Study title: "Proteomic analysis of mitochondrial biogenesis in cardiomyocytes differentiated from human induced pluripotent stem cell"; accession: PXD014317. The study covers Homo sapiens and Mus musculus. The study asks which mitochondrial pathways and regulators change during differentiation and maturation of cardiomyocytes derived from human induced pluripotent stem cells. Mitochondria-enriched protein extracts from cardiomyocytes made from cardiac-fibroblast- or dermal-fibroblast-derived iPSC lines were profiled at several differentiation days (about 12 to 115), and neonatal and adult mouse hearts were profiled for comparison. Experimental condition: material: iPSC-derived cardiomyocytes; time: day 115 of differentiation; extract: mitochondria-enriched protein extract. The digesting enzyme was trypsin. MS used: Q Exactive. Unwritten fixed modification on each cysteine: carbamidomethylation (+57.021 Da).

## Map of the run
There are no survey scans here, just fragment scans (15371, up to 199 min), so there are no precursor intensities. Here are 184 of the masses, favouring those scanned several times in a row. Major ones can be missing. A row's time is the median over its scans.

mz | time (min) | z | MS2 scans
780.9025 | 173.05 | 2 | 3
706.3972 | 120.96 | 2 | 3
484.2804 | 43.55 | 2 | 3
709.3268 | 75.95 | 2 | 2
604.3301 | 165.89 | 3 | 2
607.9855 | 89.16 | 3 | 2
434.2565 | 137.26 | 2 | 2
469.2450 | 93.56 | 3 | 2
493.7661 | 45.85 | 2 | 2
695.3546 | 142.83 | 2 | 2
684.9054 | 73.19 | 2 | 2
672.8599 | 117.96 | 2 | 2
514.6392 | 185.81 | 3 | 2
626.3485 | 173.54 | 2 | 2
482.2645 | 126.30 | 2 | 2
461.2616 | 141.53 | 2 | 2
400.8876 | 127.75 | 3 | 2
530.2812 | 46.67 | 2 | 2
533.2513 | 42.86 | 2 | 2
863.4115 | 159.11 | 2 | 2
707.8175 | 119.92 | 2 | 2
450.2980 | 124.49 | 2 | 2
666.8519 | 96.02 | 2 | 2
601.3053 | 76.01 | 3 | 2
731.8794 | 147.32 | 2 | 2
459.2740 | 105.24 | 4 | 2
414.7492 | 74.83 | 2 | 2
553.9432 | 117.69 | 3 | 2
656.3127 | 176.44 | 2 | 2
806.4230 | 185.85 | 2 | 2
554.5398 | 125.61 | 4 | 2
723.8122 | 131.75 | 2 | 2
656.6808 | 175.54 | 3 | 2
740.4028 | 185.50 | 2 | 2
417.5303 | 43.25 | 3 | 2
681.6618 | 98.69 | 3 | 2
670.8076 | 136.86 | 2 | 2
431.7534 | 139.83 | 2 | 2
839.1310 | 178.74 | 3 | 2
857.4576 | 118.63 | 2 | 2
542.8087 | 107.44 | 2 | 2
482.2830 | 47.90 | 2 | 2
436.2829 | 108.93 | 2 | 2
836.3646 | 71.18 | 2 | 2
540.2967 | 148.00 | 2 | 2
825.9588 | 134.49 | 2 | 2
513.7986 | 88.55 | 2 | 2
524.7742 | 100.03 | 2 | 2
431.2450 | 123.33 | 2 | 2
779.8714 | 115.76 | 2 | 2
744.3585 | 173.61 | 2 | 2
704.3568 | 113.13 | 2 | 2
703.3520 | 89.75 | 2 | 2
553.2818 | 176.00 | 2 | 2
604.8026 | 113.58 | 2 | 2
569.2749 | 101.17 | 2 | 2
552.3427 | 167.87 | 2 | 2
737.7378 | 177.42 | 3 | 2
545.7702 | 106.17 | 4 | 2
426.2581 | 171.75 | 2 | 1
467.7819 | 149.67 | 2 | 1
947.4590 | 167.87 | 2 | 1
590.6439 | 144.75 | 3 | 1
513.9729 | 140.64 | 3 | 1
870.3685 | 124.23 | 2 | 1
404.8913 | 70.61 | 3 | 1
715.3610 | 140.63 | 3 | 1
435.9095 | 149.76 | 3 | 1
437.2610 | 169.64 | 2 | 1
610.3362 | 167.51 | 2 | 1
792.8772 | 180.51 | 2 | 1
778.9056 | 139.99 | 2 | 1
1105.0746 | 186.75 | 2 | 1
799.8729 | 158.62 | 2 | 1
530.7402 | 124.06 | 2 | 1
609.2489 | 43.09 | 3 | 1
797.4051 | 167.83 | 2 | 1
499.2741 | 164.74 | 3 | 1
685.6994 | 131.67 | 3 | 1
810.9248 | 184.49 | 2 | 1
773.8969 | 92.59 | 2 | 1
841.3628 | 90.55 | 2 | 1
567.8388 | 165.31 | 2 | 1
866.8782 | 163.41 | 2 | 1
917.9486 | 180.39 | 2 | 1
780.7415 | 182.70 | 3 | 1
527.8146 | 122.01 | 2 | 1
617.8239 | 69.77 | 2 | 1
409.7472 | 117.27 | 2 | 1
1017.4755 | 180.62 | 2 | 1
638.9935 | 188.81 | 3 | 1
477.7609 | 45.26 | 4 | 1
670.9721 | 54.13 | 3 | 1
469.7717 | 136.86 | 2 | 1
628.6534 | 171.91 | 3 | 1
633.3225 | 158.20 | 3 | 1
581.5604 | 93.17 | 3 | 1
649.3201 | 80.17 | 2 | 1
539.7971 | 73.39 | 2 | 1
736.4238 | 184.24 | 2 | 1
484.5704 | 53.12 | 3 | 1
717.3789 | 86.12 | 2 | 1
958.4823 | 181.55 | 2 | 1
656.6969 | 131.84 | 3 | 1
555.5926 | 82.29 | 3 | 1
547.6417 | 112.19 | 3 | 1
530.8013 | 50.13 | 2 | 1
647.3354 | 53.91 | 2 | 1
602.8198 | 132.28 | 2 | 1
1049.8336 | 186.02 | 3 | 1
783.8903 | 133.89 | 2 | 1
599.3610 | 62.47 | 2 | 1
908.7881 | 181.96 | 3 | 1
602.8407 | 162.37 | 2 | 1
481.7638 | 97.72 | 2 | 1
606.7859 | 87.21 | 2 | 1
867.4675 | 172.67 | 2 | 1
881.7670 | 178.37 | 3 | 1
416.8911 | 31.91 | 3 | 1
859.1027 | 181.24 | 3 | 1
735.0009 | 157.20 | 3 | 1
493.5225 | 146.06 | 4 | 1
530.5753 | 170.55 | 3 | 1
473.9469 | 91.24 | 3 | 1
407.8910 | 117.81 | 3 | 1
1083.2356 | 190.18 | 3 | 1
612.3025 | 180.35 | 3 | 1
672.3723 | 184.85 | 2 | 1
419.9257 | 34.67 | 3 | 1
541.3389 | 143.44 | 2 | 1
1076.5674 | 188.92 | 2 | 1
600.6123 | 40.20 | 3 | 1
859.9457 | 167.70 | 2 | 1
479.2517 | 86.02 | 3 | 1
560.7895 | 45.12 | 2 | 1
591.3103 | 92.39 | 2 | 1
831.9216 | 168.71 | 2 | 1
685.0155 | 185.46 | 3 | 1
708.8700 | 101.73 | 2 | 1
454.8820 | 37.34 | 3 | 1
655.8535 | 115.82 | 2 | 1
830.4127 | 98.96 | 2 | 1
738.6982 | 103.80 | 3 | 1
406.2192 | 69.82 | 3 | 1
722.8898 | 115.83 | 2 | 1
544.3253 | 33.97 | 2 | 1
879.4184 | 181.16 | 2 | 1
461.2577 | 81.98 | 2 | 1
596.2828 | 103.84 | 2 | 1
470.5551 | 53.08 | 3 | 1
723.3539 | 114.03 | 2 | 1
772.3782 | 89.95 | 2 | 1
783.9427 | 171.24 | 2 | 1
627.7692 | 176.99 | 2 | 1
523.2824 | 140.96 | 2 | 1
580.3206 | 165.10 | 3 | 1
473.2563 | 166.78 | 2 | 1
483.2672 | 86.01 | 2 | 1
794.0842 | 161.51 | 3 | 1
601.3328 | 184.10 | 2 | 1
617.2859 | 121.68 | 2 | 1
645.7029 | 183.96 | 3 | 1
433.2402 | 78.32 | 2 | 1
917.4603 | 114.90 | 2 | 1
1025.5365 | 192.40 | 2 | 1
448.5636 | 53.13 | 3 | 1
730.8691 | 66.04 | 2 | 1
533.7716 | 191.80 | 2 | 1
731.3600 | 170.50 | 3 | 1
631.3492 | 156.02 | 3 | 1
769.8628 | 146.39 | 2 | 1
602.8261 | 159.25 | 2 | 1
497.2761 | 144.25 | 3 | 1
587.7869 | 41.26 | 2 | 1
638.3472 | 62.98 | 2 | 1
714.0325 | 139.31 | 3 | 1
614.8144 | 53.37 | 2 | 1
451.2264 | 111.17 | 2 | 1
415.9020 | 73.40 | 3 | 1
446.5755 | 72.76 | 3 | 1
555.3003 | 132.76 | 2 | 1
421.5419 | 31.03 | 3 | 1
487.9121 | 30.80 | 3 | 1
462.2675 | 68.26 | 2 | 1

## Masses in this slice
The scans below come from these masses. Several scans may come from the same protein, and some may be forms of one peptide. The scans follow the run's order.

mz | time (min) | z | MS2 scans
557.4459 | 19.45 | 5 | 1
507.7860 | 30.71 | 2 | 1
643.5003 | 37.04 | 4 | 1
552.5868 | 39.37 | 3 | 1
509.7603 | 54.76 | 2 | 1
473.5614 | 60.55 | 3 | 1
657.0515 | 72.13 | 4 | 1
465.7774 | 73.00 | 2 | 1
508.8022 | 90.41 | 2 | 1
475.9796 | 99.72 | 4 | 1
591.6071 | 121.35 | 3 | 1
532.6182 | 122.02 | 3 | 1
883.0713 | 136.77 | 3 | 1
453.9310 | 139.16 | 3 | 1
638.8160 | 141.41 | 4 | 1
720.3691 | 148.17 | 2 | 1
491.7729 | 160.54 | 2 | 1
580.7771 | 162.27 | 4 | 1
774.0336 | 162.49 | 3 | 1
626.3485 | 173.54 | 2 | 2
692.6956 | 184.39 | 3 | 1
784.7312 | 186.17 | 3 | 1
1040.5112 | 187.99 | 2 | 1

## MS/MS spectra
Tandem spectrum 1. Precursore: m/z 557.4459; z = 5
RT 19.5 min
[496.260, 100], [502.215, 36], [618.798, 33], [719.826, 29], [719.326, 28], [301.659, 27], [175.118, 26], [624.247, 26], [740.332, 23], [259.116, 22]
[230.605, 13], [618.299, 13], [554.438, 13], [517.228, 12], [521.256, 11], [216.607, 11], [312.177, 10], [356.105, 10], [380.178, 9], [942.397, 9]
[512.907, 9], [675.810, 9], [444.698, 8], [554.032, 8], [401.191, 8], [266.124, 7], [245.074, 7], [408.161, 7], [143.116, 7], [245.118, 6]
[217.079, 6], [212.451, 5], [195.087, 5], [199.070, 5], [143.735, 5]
Best candidate: HQGHGIEEDEDVSDGHHHRDPSHR
P(correct): 99%
Peak identities: 496.260 y4 | 502.215 b9 2+ | 719.826 y12 2+ M+1 | 719.326 y12 2+ | 175.118 y1 | 624.247 b11 2+ | 259.116 b5 2+ | 230.605 b4 2+ | 618.299 y10 2+ | 517.228 b5 | 521.256 y8 2+ | 312.177 y2 | 380.178 b7 2+ | 512.907 y13 3+ | 675.810 y11 2+ | 444.698 b8 2+ | 554.032 precursor-NH3 5+ | 266.124 b2 | 245.074 internal ED | 217.079 internal ED-CO | 195.087 internal GH

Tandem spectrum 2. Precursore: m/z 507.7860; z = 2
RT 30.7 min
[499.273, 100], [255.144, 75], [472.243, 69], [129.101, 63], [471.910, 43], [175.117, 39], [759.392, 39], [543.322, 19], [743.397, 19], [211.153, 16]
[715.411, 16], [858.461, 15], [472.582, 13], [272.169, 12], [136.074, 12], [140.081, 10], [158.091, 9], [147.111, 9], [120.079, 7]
Best candidate: RVSELSAPR
P(correct): 99%
Peak identities: 499.273 precursor-NH3 2+ | 255.144 y2-NH3 | 472.243 b4 | 175.117 y1 | 759.392 y7 | 543.322 y5 | 743.397 b7 | 858.461 y8 | 272.169 y2 | 158.091 y1-NH3

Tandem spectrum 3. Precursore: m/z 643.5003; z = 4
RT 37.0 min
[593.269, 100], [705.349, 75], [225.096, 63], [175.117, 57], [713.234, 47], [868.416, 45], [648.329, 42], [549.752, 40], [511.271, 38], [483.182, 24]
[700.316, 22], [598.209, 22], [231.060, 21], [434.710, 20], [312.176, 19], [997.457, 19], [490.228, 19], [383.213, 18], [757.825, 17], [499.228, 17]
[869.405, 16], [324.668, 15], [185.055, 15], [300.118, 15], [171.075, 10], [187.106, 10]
Best candidate: SHEEDDNDDDDVSTEYGHQAHR
P(correct): 99%
Peak identities: 593.269 y10 2+ | 705.349 y6 | 225.096 b2 | 175.117 y1 | 713.234 b6 | 868.416 y7 | 648.329 y5 | 549.752 y9 2+ | 511.271 y4 | 483.182 b4 | 700.316 y12 2+ | 598.209 b5 | 231.060 internal DD | 434.710 y7 2+ | 312.176 y2 | 997.457 y8 | 490.228 y8-H2O 2+ | 383.213 y3 | 757.825 y13 2+ | 499.228 y8 2+ | 324.668 y5 2+ | 187.106 internal VS

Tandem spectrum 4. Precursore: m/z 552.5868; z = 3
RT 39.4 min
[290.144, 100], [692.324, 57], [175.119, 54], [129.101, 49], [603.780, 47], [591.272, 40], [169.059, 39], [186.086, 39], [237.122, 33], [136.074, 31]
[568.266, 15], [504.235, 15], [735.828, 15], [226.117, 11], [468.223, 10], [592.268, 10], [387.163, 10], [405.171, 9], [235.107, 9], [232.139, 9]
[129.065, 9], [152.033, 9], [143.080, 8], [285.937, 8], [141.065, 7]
Best candidate: GQTYAAEDKTSVDDR
P(correct): 99%
Peak identities: 290.144 y2 | 692.324 y6 | 175.119 y1 | 603.780 y11 2+ | 591.272 y5 | 169.059 b2-NH3 | 186.086 b2 | 136.074 immonium Y | 568.266 y10 2+ | 504.235 y4 | 735.828 y13 2+ | 468.223 y8 2+ | 592.268 b6 | 387.163 y3-H2O | 405.171 y3 | 235.107 internal YA | 143.080 internal AA

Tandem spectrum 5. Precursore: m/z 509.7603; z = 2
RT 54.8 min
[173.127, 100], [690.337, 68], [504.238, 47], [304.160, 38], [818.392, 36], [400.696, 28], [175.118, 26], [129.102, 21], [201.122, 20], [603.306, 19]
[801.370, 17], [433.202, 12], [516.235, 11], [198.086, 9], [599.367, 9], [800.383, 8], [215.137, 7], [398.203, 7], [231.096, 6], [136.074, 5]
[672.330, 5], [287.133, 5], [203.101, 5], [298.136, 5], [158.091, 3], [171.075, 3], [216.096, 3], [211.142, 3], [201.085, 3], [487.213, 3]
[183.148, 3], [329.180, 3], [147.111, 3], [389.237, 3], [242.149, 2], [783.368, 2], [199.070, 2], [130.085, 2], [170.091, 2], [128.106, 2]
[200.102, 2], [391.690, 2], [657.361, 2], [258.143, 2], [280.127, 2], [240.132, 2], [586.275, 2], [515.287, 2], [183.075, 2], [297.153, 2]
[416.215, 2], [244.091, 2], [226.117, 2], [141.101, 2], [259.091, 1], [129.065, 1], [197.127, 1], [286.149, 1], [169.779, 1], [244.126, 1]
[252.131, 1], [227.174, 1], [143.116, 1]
Best candidate: SLQSVAEER
P(correct): 99%
Peak identities: 173.127 a2 | 690.337 y6 | 504.238 y4 | 304.160 y2 | 818.392 y7 | 400.696 y7-H2O 2+ | 175.118 y1 | 201.122 b2 | 603.306 y5 | 801.370 y7-NH3 | 433.202 y3 | 198.086 internal QS-H2O | 800.383 y7-H2O | 398.203 b4-H2O | 231.096 internal EE-CO | 672.330 y6-H2O | 287.133 y2-NH3 | 158.091 y1-NH3 | 216.096 internal QS | 201.085 internal AE | 487.213 y4-NH3 | 329.180 b3 | 242.149 internal LQ | 258.143 internal SVA | 240.132 internal SVA-H2O | 586.275 y5-NH3 | 183.075 internal AE-H2O | 416.215 b4 | 259.091 internal EE | 286.149 y2-H2O

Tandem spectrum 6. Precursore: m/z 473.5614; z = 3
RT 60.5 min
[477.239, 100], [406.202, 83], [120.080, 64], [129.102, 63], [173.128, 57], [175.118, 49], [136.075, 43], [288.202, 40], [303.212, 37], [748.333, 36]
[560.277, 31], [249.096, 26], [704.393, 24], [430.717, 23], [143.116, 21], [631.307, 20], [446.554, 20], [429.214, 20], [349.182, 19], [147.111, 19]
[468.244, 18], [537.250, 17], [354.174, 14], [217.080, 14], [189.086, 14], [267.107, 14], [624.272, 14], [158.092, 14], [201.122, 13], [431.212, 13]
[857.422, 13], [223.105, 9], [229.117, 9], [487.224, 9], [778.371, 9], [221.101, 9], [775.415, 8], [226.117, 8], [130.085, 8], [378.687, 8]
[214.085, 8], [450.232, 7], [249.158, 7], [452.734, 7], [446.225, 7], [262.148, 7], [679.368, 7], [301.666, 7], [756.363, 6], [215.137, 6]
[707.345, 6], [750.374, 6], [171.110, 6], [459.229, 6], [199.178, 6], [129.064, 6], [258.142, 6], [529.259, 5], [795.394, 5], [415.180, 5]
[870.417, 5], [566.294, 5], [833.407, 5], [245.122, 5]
Best candidate: QDKIYFM(ox)AGSSR
P(correct): 99%
Peak identities: 477.239 y5 | 406.202 y4 | 120.080 immonium F | 175.118 y1 | 136.075 immonium Y | 560.277 y6-CH4SO | 631.307 b5-NH3 | 349.182 y3 | 468.244 b4-NH3 | 354.174 b3-H2O | 624.272 y6 | 158.092 y1-NH3 | 778.371 b6-NH3 | 262.148 y2 | 707.345 y7-CH4SO | 459.229 y5-H2O | 795.394 b6 | 245.122 y2-NH3

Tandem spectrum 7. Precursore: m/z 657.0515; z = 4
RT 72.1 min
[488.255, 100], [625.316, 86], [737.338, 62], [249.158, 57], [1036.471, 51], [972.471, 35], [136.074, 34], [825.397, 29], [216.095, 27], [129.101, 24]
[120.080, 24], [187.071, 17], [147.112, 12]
Best candidate: SQDHKVGDEGVSGEEVFAEHGGQAR
P(correct): 90%
Peak identities: 488.255 y5 | 625.316 y6 | 737.338 y14 2+ | 972.471 y9 | 825.397 y8 | 216.095 b2 | 120.080 immonium F | 187.071 internal EG

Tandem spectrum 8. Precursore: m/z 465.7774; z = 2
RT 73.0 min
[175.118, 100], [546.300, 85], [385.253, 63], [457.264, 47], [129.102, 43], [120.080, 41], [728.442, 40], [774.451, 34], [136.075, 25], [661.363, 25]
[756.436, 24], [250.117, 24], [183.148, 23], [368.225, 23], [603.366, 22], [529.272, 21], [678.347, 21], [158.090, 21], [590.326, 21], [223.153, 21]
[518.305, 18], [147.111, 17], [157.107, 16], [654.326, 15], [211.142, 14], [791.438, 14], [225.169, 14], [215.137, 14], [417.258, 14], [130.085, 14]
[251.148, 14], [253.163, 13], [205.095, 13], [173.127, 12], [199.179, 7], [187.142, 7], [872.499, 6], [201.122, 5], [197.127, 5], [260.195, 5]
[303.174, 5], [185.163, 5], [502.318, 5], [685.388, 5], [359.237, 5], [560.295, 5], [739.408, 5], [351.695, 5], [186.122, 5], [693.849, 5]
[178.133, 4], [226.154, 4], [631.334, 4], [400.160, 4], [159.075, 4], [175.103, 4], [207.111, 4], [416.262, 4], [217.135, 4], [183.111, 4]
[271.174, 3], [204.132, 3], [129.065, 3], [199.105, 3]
Best candidate: RLFEPLR
P(correct): 95%
Peak identities: 175.118 y1 | 546.300 b4 | 385.253 y3 | 457.264 precursor-NH3 2+ | 120.080 immonium F | 728.442 a6 | 774.451 y6 | 661.363 y5 | 756.436 b6 | 183.148 internal PL-CO | 368.225 y3-NH3 | 529.272 b4-NH3 | 158.090 y1-NH3 | 518.305 a4 | 157.107 y1-H2O | 211.142 internal PL | 417.258 b3 | 253.163 b2-NH3 | 739.408 b6-NH3 | 271.174 y2-NH3

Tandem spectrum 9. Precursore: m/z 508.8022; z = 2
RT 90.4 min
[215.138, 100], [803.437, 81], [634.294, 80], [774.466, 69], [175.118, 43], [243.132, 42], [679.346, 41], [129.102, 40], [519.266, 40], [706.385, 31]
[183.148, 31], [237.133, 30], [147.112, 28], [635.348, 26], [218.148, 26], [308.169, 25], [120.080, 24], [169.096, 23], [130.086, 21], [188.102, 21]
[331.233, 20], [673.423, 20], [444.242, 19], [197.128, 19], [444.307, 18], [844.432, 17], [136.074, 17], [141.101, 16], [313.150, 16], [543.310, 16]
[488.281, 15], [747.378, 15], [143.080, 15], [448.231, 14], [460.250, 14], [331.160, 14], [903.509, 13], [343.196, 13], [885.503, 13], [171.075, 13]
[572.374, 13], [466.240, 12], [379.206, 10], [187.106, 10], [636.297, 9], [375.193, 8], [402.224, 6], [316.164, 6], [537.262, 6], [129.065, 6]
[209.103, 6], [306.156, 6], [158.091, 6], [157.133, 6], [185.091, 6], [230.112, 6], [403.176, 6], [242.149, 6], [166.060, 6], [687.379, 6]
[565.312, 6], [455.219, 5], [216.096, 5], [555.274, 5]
Best candidate: LETTQLLAK
P(correct): 99%
Peak identities: 215.138 a2 | 774.466 y7 | 243.132 b2 | 129.102 y1-H2O | 147.112 y1 | 218.148 y2 | 130.086 y1-NH3 | 331.233 y3 | 673.423 y6 | 444.242 internal TTQL | 331.160 internal TTQ | 903.509 y8 | 343.196 internal TQL | 885.503 y8-H2O | 572.374 y5 | 555.274 b5-H2O
Probable second peptide in the scan: NTPAFLAER/2 at m/z 509.77, with 175.118 y1 | 216.096 b2 | 313.150 b3 | 488.281 y4 | 635.348 y5 | 706.385 y6 | 803.437 y7

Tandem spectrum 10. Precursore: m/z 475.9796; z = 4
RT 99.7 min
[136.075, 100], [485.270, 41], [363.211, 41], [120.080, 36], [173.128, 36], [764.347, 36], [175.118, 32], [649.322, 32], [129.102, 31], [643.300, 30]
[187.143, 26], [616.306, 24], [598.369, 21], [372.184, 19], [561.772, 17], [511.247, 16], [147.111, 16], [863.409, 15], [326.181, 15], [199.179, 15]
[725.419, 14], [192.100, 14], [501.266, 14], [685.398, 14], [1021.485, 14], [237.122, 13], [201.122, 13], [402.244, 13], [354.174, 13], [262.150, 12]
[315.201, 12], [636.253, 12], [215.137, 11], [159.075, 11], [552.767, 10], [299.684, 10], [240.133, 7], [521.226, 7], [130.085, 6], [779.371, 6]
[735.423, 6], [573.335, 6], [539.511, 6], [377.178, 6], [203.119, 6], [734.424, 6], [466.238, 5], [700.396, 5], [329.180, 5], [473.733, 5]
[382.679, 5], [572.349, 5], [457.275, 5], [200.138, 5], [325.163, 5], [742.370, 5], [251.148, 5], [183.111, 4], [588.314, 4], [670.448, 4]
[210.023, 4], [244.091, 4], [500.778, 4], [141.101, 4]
Best candidate: KGADIMYTGTVDCWRK
P(correct): 99%
Peak identities: 136.075 immonium Y | 485.270 b5 | 120.080 b3-H2O 2+ | 173.128 internal TV-CO | 764.347 y5 | 649.322 y4 | 129.102 y1-H2O | 643.300 y10 2+ | 616.306 b6 | 372.184 b4 | 561.772 y9 2+ | 511.247 y8 2+ | 147.111 y1 | 863.409 y6 | 1021.485 y8 | 201.122 internal TV | 354.174 b4-H2O | 159.075 internal TG | 552.767 y9-H2O 2+ | 240.133 b3-NH3 | 130.085 y1-NH3 | 779.371 b7 | 473.733 y7-H2O 2+ | 382.679 y5 2+ | 457.275 a5 | 325.163 y4 2+ | 183.111 internal TV-H2O | 588.314 a6 | 244.091 internal GAD

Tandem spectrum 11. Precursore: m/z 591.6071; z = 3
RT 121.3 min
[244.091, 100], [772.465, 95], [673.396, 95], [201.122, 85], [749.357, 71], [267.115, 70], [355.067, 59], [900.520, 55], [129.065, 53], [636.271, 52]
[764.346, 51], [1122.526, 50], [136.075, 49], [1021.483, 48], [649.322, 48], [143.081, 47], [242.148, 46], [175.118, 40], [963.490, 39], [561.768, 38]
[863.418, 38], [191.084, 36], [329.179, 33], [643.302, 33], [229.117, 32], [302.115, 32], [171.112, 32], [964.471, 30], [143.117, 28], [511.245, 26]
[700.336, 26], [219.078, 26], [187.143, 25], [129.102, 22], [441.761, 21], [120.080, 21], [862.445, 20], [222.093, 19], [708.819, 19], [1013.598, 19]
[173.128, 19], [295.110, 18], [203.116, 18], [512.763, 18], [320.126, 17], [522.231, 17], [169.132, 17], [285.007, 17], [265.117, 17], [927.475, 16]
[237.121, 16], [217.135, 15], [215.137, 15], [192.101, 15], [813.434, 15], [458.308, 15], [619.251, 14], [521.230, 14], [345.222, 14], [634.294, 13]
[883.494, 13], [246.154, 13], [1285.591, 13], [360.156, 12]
Compared with scan 10, this peptide measures about 128.09 Da lighter. The peaks in common include scan 10's y4, y5, y6, y8, y8 2+, y9 2+ and y10 2+. Shifted by that mass: that scan's b4 to 244.091 (b3 here).
Best candidate: GADIMYTGTVDCWRK
P(correct): 99%
Peak identities: 244.091 b3 | 129.065 b2 | 764.346 y5 | 1122.526 y9 | 136.075 immonium Y | 1021.483 y8 | 649.322 y4 | 561.768 y9 2+ | 863.418 y6 | 643.302 y10 2+ | 511.245 y8 2+ | 129.102 y1-H2O | 708.819 y11 2+ | 634.294 y10-H2O 2+ | 1285.591 y10 | 360.156 internal DIM
Probable second peptide in the scan: AVIQVSQIVAR/2 at m/z 592.36, with 171.112 b2 | 175.118 y1 | 246.154 y2 | 345.222 y3 | 458.308 y4 | 673.396 y6 | 772.465 y7 | 900.520 y8 | 1013.598 y9

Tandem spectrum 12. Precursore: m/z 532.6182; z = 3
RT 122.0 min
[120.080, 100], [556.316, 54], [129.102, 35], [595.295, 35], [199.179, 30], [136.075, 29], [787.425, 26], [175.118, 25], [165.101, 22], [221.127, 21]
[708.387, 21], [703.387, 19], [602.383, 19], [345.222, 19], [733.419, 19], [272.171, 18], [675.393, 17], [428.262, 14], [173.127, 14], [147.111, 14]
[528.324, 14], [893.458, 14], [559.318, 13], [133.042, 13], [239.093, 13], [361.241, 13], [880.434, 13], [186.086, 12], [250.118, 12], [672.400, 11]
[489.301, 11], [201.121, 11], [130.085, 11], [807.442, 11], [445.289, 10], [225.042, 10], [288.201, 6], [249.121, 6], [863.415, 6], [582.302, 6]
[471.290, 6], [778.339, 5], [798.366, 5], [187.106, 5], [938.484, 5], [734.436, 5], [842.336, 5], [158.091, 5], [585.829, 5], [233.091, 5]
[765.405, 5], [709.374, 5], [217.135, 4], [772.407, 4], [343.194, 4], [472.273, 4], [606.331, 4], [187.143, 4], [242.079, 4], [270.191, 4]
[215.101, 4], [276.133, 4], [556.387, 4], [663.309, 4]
Best candidate: RLTGQFCMIQTLK
P(correct): 99%
Peak identities: 120.080 immonium F | 556.316 b5 | 129.102 y1-H2O | 703.387 b6 | 602.383 y5 | 733.419 y6 | 675.393 a6 | 428.262 b4 | 147.111 y1 | 528.324 a5 | 893.458 y7 | 133.042 immonium C(cam) | 361.241 y3 | 489.301 y4 | 130.085 y1-NH3 | 863.415 b7 | 471.290 y4-H2O | 343.194 b6-H2O 2+ | 472.273 y4-NH3 | 270.191 b2

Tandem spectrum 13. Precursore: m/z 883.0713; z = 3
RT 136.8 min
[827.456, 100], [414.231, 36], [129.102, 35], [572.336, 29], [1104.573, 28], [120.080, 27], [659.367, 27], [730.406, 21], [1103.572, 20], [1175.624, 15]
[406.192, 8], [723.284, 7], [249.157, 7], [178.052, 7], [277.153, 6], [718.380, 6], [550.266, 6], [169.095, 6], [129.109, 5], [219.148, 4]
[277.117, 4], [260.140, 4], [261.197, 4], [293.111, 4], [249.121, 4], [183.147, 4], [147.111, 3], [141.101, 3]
Best candidate: MKPIEEGAEDDDDVFEPASPNTLK
P(correct): 90%
Peak identities: 827.456 y8 | 414.231 y8 2+ | 129.102 y1-H2O | 572.336 y5 | 120.080 immonium F | 659.367 y6 | 730.406 y7 | 1103.572 y10 | 723.284 b13 2+ | 169.095 internal PA | 277.117 internal FE | 260.140 b2 | 249.121 internal FE-CO | 147.111 y1 | 141.101 internal PA-CO

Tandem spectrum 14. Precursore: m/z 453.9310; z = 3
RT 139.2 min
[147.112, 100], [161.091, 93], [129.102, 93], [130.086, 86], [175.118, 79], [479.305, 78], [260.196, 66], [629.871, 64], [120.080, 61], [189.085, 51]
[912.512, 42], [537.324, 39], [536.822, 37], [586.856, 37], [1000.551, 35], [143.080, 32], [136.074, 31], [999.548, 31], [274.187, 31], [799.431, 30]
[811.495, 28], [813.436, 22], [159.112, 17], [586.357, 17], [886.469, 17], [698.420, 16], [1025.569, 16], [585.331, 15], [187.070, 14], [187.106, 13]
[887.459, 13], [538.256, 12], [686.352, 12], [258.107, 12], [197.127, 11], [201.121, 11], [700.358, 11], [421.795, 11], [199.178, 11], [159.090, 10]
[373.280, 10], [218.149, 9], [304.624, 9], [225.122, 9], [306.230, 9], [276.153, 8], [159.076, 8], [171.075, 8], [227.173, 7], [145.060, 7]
Best candidate: TSVDDRLSILLK
P(correct): 99%
Peak identities: 147.112 y1 | 161.091 a2 | 129.102 y1-H2O | 130.086 y1-NH3 | 479.305 y8 2+ | 260.196 y2 | 629.871 y11 2+ | 189.085 b2 | 537.324 y9 2+ M+1 | 536.822 y9 2+ | 159.112 internal SV-CO | 586.357 y10 2+ | 187.106 internal SV | 201.121 internal LS | 421.795 y7 2+ | 199.178 internal IL-CO | 373.280 y3 | 171.075 b2-H2O | 227.173 internal IL

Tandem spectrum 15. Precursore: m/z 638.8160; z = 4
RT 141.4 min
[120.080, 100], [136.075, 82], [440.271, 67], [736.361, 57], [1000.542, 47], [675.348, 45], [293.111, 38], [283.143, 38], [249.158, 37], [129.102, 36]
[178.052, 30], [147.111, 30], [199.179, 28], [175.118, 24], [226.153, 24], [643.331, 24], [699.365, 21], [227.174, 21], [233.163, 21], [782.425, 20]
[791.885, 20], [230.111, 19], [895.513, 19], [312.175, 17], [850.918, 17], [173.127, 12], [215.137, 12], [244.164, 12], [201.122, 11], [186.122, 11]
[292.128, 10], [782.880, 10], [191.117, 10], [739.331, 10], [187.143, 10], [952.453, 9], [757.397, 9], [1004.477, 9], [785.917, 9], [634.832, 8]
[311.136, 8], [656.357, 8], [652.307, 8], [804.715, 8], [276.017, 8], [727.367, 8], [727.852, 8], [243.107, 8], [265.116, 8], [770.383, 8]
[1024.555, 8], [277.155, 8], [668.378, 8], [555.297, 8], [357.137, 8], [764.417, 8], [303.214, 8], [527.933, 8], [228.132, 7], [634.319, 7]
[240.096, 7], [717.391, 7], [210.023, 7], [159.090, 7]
Best candidate: FYQNVSITQGEGGFEINLDHRK
P(correct): 99%
Peak identities: 120.080 immonium F | 136.075 immonium Y | 440.271 y3 | 736.361 y13 2+ | 283.143 a2 | 129.102 y1-H2O | 147.111 y1 | 643.331 y11 2+ | 782.425 y6 | 791.885 y14-NH3 2+ | 230.111 internal TQ | 895.513 y7 | 850.918 y15 2+ | 173.127 internal SI-CO | 215.137 internal IT | 201.122 internal SI | 292.128 internal YQ | 739.331 b6 | 187.143 internal IT-CO | 634.832 y11-NH3 2+ | 311.136 b2 | 652.307 b5 | 727.367 y13-H2O 2+ | 727.852 y13-NH3 2+ | 243.107 internal QN | 1024.555 y8 | 668.378 y5 | 555.297 y4 | 764.417 y6-H2O | 303.214 y2 | 228.132 internal IN | 634.319 y17 3+

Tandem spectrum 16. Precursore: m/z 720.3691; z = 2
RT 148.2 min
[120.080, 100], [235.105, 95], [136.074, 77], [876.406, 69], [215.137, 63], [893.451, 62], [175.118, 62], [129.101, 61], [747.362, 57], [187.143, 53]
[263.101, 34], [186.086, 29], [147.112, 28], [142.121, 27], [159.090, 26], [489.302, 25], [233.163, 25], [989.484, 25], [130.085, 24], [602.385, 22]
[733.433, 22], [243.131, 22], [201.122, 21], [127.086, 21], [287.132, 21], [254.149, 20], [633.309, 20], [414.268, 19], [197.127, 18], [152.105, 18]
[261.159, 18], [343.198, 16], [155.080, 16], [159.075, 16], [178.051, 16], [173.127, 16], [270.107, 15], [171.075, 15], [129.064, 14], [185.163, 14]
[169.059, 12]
Relative to scan 12, the neutral mass is about 156.11 Da lighter. The peaks in common include scan 12's y1, y4, y5, y6 and y7.
Best candidate: LTGQFCMIQTLK
P(correct): 99%
Peak identities: 120.080 immonium F | 215.137 b2 | 893.451 y7 | 129.101 y1-H2O | 187.143 a2 | 147.112 y1 | 489.302 y4 | 130.085 y1-NH3 | 602.385 y5 | 733.433 y6 | 287.132 internal TGQ | 254.149 b3-H2O | 197.127 b2-H2O | 343.198 internal IQT

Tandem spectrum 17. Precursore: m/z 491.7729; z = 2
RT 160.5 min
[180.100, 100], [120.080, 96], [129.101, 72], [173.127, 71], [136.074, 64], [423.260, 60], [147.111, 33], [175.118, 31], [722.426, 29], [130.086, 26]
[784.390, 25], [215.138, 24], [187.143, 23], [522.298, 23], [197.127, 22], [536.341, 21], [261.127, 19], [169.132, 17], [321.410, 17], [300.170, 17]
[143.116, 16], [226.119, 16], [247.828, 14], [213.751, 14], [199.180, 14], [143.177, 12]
Best candidate: LM(ox)WLYLK
P(correct): 99%
Peak identities: 129.101 y1-H2O | 136.074 immonium Y | 423.260 y3 | 147.111 y1 | 722.426 y5 | 130.086 y1-NH3 | 197.127 b2-CH4SO | 536.341 y4 | 261.127 b2

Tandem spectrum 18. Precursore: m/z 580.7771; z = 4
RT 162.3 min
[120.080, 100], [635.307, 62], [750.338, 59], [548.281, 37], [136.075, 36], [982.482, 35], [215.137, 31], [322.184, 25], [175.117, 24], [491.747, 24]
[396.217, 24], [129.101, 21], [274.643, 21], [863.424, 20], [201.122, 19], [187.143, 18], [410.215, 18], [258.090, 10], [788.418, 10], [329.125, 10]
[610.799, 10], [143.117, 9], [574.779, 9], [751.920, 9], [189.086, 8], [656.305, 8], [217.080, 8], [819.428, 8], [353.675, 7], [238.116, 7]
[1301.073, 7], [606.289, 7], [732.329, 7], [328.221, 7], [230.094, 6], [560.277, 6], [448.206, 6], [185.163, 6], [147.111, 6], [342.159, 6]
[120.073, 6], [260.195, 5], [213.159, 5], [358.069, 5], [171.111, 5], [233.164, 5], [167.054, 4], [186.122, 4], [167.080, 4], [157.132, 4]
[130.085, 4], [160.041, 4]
Best candidate: GHFLHNIYPCAFIDSPEFR
P(correct): 99%
Peak identities: 120.080 immonium F | 635.307 y5 | 750.338 y6 | 548.281 y4 | 136.075 immonium Y | 982.482 b8 | 322.184 y2 | 175.117 y1 | 491.747 b8 2+ | 274.643 y4 2+ | 863.424 y7 | 410.215 b7 2+ | 258.090 internal PC | 329.125 internal PCA | 819.428 b7 | 353.675 b6 2+ | 732.329 y6-H2O | 230.094 internal PC-CO | 342.159 b3

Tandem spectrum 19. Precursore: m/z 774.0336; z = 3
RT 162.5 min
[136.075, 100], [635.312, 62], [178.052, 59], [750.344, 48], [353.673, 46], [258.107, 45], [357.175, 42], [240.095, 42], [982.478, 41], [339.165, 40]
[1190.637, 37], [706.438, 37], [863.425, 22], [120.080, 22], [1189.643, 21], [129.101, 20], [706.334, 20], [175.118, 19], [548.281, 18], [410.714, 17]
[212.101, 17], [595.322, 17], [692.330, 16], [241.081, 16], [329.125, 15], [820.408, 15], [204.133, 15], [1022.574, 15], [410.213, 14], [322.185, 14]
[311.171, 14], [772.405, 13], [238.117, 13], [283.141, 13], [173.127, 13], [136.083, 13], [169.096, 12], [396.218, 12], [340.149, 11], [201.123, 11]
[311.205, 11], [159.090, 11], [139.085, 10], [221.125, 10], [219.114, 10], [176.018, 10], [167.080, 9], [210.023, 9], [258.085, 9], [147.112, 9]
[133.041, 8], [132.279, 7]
Same neutral mass as scan 18, in a different charge state and at about the same time. The peaks in common include scan 18's b7 2+, b8, y1, y2, y4, y5, y6 and y7.
Best candidate: GHFLHNIYPCAFIDSPEFR
P(correct): 99%
Peak identities: 136.075 immonium Y | 635.312 y5 | 750.344 y6 | 353.673 b6 2+ | 982.478 b8 | 863.425 y7 | 120.080 immonium F | 706.334 b6 | 175.118 y1 | 548.281 y4 | 329.125 internal PCA | 410.213 b7 2+ | 322.185 y2 | 219.114 b4-H2O 2+ | 133.041 immonium C(cam)

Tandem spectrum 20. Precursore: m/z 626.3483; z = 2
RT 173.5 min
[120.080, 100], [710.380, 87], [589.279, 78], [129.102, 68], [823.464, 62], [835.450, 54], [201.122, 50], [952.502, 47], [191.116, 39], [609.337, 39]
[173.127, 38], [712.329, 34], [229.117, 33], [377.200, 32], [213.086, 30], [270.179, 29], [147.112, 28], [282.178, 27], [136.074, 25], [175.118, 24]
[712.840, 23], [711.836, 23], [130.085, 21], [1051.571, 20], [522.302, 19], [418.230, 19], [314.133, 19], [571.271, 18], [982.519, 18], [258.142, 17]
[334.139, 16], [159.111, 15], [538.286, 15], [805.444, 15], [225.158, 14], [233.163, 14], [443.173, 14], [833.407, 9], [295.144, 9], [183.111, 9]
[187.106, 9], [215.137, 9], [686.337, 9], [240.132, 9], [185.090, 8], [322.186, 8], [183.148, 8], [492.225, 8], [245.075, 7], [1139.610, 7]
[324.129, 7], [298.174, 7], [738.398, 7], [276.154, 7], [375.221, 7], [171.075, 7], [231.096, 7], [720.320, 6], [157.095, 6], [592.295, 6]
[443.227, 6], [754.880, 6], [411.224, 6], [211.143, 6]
Best candidate: LSVELTSSLFR
P(correct): 99%
Peak identities: 120.080 immonium F | 710.380 y6 | 823.464 y7 | 201.122 b2 | 952.502 y8 | 609.337 y5 | 173.127 a2 | 282.178 b3-H2O | 175.118 y1 | 1051.571 y9 | 522.302 y4 | 805.444 y7-H2O | 183.111 b2-H2O | 322.186 y2 | 411.224 b4-H2O

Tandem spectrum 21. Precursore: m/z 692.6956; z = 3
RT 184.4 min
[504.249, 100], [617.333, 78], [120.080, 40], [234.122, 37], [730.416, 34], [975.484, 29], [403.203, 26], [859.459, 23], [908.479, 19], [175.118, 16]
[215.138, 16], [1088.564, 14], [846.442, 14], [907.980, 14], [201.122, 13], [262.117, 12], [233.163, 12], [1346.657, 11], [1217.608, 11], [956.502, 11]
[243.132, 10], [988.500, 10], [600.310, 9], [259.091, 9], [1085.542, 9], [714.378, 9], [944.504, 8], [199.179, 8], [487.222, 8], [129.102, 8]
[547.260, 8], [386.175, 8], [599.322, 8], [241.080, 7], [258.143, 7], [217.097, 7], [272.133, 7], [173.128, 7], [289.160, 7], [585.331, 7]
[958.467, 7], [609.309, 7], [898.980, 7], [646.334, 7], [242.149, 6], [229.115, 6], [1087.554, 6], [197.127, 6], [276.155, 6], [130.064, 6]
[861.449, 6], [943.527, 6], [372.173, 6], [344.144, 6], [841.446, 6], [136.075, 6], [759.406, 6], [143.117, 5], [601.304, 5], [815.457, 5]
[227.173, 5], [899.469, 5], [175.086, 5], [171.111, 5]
Best candidate: NFSLRLDELEELLTNNR
P(correct): 99%
Peak identities: 504.249 y4 | 617.333 y5 | 120.080 immonium F | 234.122 a2 | 730.416 y6 | 975.484 b8 | 403.203 y3 | 859.459 y7 | 908.479 y15 2+ M+1 | 175.118 y1 | 215.138 internal LT | 1088.564 b9 | 846.442 b7 | 907.980 y15 2+ | 201.122 internal SL | 262.117 b2 | 1346.657 b11 | 1217.608 b10 | 243.132 internal EL | 988.500 y8 | 600.310 y5-NH3 | 259.091 internal EE | 199.179 internal LL-CO | 487.222 y4-NH3 | 386.175 y3-NH3 | 599.322 y5-H2O | 241.080 internal EE-H2O | 272.133 y2-NH3 | 173.128 internal SL-CO | 289.160 y2 | 609.309 b10 2+ | 898.980 y15-H2O 2+ | 229.115 internal LD | 197.127 internal LT-H2O | 372.173 internal ELE | 841.446 y7-H2O | 601.304 b5-NH3 | 227.173 internal LL | 899.469 y15-NH3 2+

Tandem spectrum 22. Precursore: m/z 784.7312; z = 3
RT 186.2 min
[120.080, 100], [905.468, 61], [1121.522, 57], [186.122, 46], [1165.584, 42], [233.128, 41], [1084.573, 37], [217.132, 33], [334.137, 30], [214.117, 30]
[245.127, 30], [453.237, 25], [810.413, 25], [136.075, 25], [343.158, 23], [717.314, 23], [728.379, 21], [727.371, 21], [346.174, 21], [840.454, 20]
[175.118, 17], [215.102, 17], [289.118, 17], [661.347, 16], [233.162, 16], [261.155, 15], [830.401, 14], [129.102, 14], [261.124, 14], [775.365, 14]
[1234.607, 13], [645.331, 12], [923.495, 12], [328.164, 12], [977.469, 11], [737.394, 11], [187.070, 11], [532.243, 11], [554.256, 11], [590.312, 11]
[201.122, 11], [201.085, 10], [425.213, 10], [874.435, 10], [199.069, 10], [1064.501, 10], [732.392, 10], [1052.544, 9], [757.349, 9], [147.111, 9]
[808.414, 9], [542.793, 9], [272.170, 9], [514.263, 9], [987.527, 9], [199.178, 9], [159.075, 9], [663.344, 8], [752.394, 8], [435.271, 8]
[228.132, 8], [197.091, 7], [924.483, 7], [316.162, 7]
Best candidate: ERLTYFLESEPFLYEIFR
P(correct): 99%
Peak identities: 120.080 immonium F | 1084.573 y8 | 810.413 b6 | 136.075 immonium Y | 727.371 y5 | 840.454 y6 | 175.118 y1 | 645.331 b5-H2O | 923.495 b7 | 1052.544 b8 | 542.793 y8 2+ | 987.527 y7 | 663.344 b5 | 435.271 y3

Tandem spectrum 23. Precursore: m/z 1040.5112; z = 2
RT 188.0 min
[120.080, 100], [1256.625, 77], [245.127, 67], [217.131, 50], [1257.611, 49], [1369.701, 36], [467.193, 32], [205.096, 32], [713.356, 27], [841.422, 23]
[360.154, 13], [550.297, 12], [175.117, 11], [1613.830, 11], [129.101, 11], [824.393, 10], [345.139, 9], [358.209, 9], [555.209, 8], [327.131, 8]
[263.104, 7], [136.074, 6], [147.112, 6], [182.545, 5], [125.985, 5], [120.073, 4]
Best candidate: FGFDPFISTNIQYFLDR
P(correct): 99%
Peak identities: 120.080 immonium F | 1256.625 y10 | 245.127 internal PF | 217.131 internal PF-CO | 1369.701 y11 | 467.193 b4 | 205.096 b2 | 713.356 y5 | 841.422 y6 | 360.154 internal FDP | 550.297 y4 | 175.117 y1 | 1613.830 y13 | 824.393 b7 | 358.209 internal PFI | 263.104 internal FD | 136.074 immonium Y

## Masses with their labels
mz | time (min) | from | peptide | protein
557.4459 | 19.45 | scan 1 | HQGHGIEEDEDVSDGHHHRDPSHR | HRC
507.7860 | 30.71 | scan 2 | RVSELSAPR | SLC25A20
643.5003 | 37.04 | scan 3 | SHEEDDNDDDDVSTEYGHQAHR | HRC
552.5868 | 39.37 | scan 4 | GQTYAAEDKTSVDDR | POPDC1
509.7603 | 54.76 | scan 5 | SLQSVAEER | RPL15
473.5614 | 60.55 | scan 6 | QDKIYFM(ox)AGSSR | HSP90B1
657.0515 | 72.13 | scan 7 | SQDHKVGDEGVSGEEVFAEHGGQAR | HRC
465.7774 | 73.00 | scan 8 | RLFEPLR | POPDC1
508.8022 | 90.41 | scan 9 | LETTQLLAK | SDR39U1
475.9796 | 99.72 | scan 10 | KGADIMYTGTVDCWRK | SLC25A4 (or a close relative)
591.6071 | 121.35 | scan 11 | GADIMYTGTVDCWRK | SLC25A4 (or a close relative)
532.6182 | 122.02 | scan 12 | RLTGQFCMIQTLK | POPDC1
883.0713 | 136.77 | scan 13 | MKPIEEGAEDDDDVFEPASPNTLK | POPDC1
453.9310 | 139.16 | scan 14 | TSVDDRLSILLK | POPDC1
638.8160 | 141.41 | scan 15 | FYQNVSITQGEGGFEINLDHRK | ATPAF2
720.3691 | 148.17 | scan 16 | LTGQFCMIQTLK | POPDC1
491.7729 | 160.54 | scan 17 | LM(ox)WLYLK | CCDC127
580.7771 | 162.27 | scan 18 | GHFLHNIYPCAFIDSPEFR | POPDC1
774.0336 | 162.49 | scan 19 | GHFLHNIYPCAFIDSPEFR | POPDC1
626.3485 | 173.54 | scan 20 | LSVELTSSLFR | CTNNB1
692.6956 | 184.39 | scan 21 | NFSLRLDELEELLTNNR | NDUFS2
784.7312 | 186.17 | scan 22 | ERLTYFLESEPFLYEIFR | POPDC1
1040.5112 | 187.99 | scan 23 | FGFDPFISTNIQYFLDR | PDK3

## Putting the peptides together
- Scans 1, 3 and 7: 3 peptides of Sarcoplasmic reticulum histidine-rich calcium-binding protein (HRC, P23327). These scans cover residues 108-132, 273-296 and 299-320 of its 699 residues.
- Scans 4, 8, 12, 13, 14, 16, 18, 19 and 22: 8 peptides of Popeye domain-containing protein 1 (POPDC1, Q8NE79). These scans cover residues 130-136, 144-156, 158-178, 187-205, 233-250 and 332-355 of its 360 residues.
- Scans 10 and 11: 2 peptides of ADP/ATP translocase 1 (SLC25A4, P12235). These scans cover residues 245-260 of its 298 residues. Each could also come from a close relative.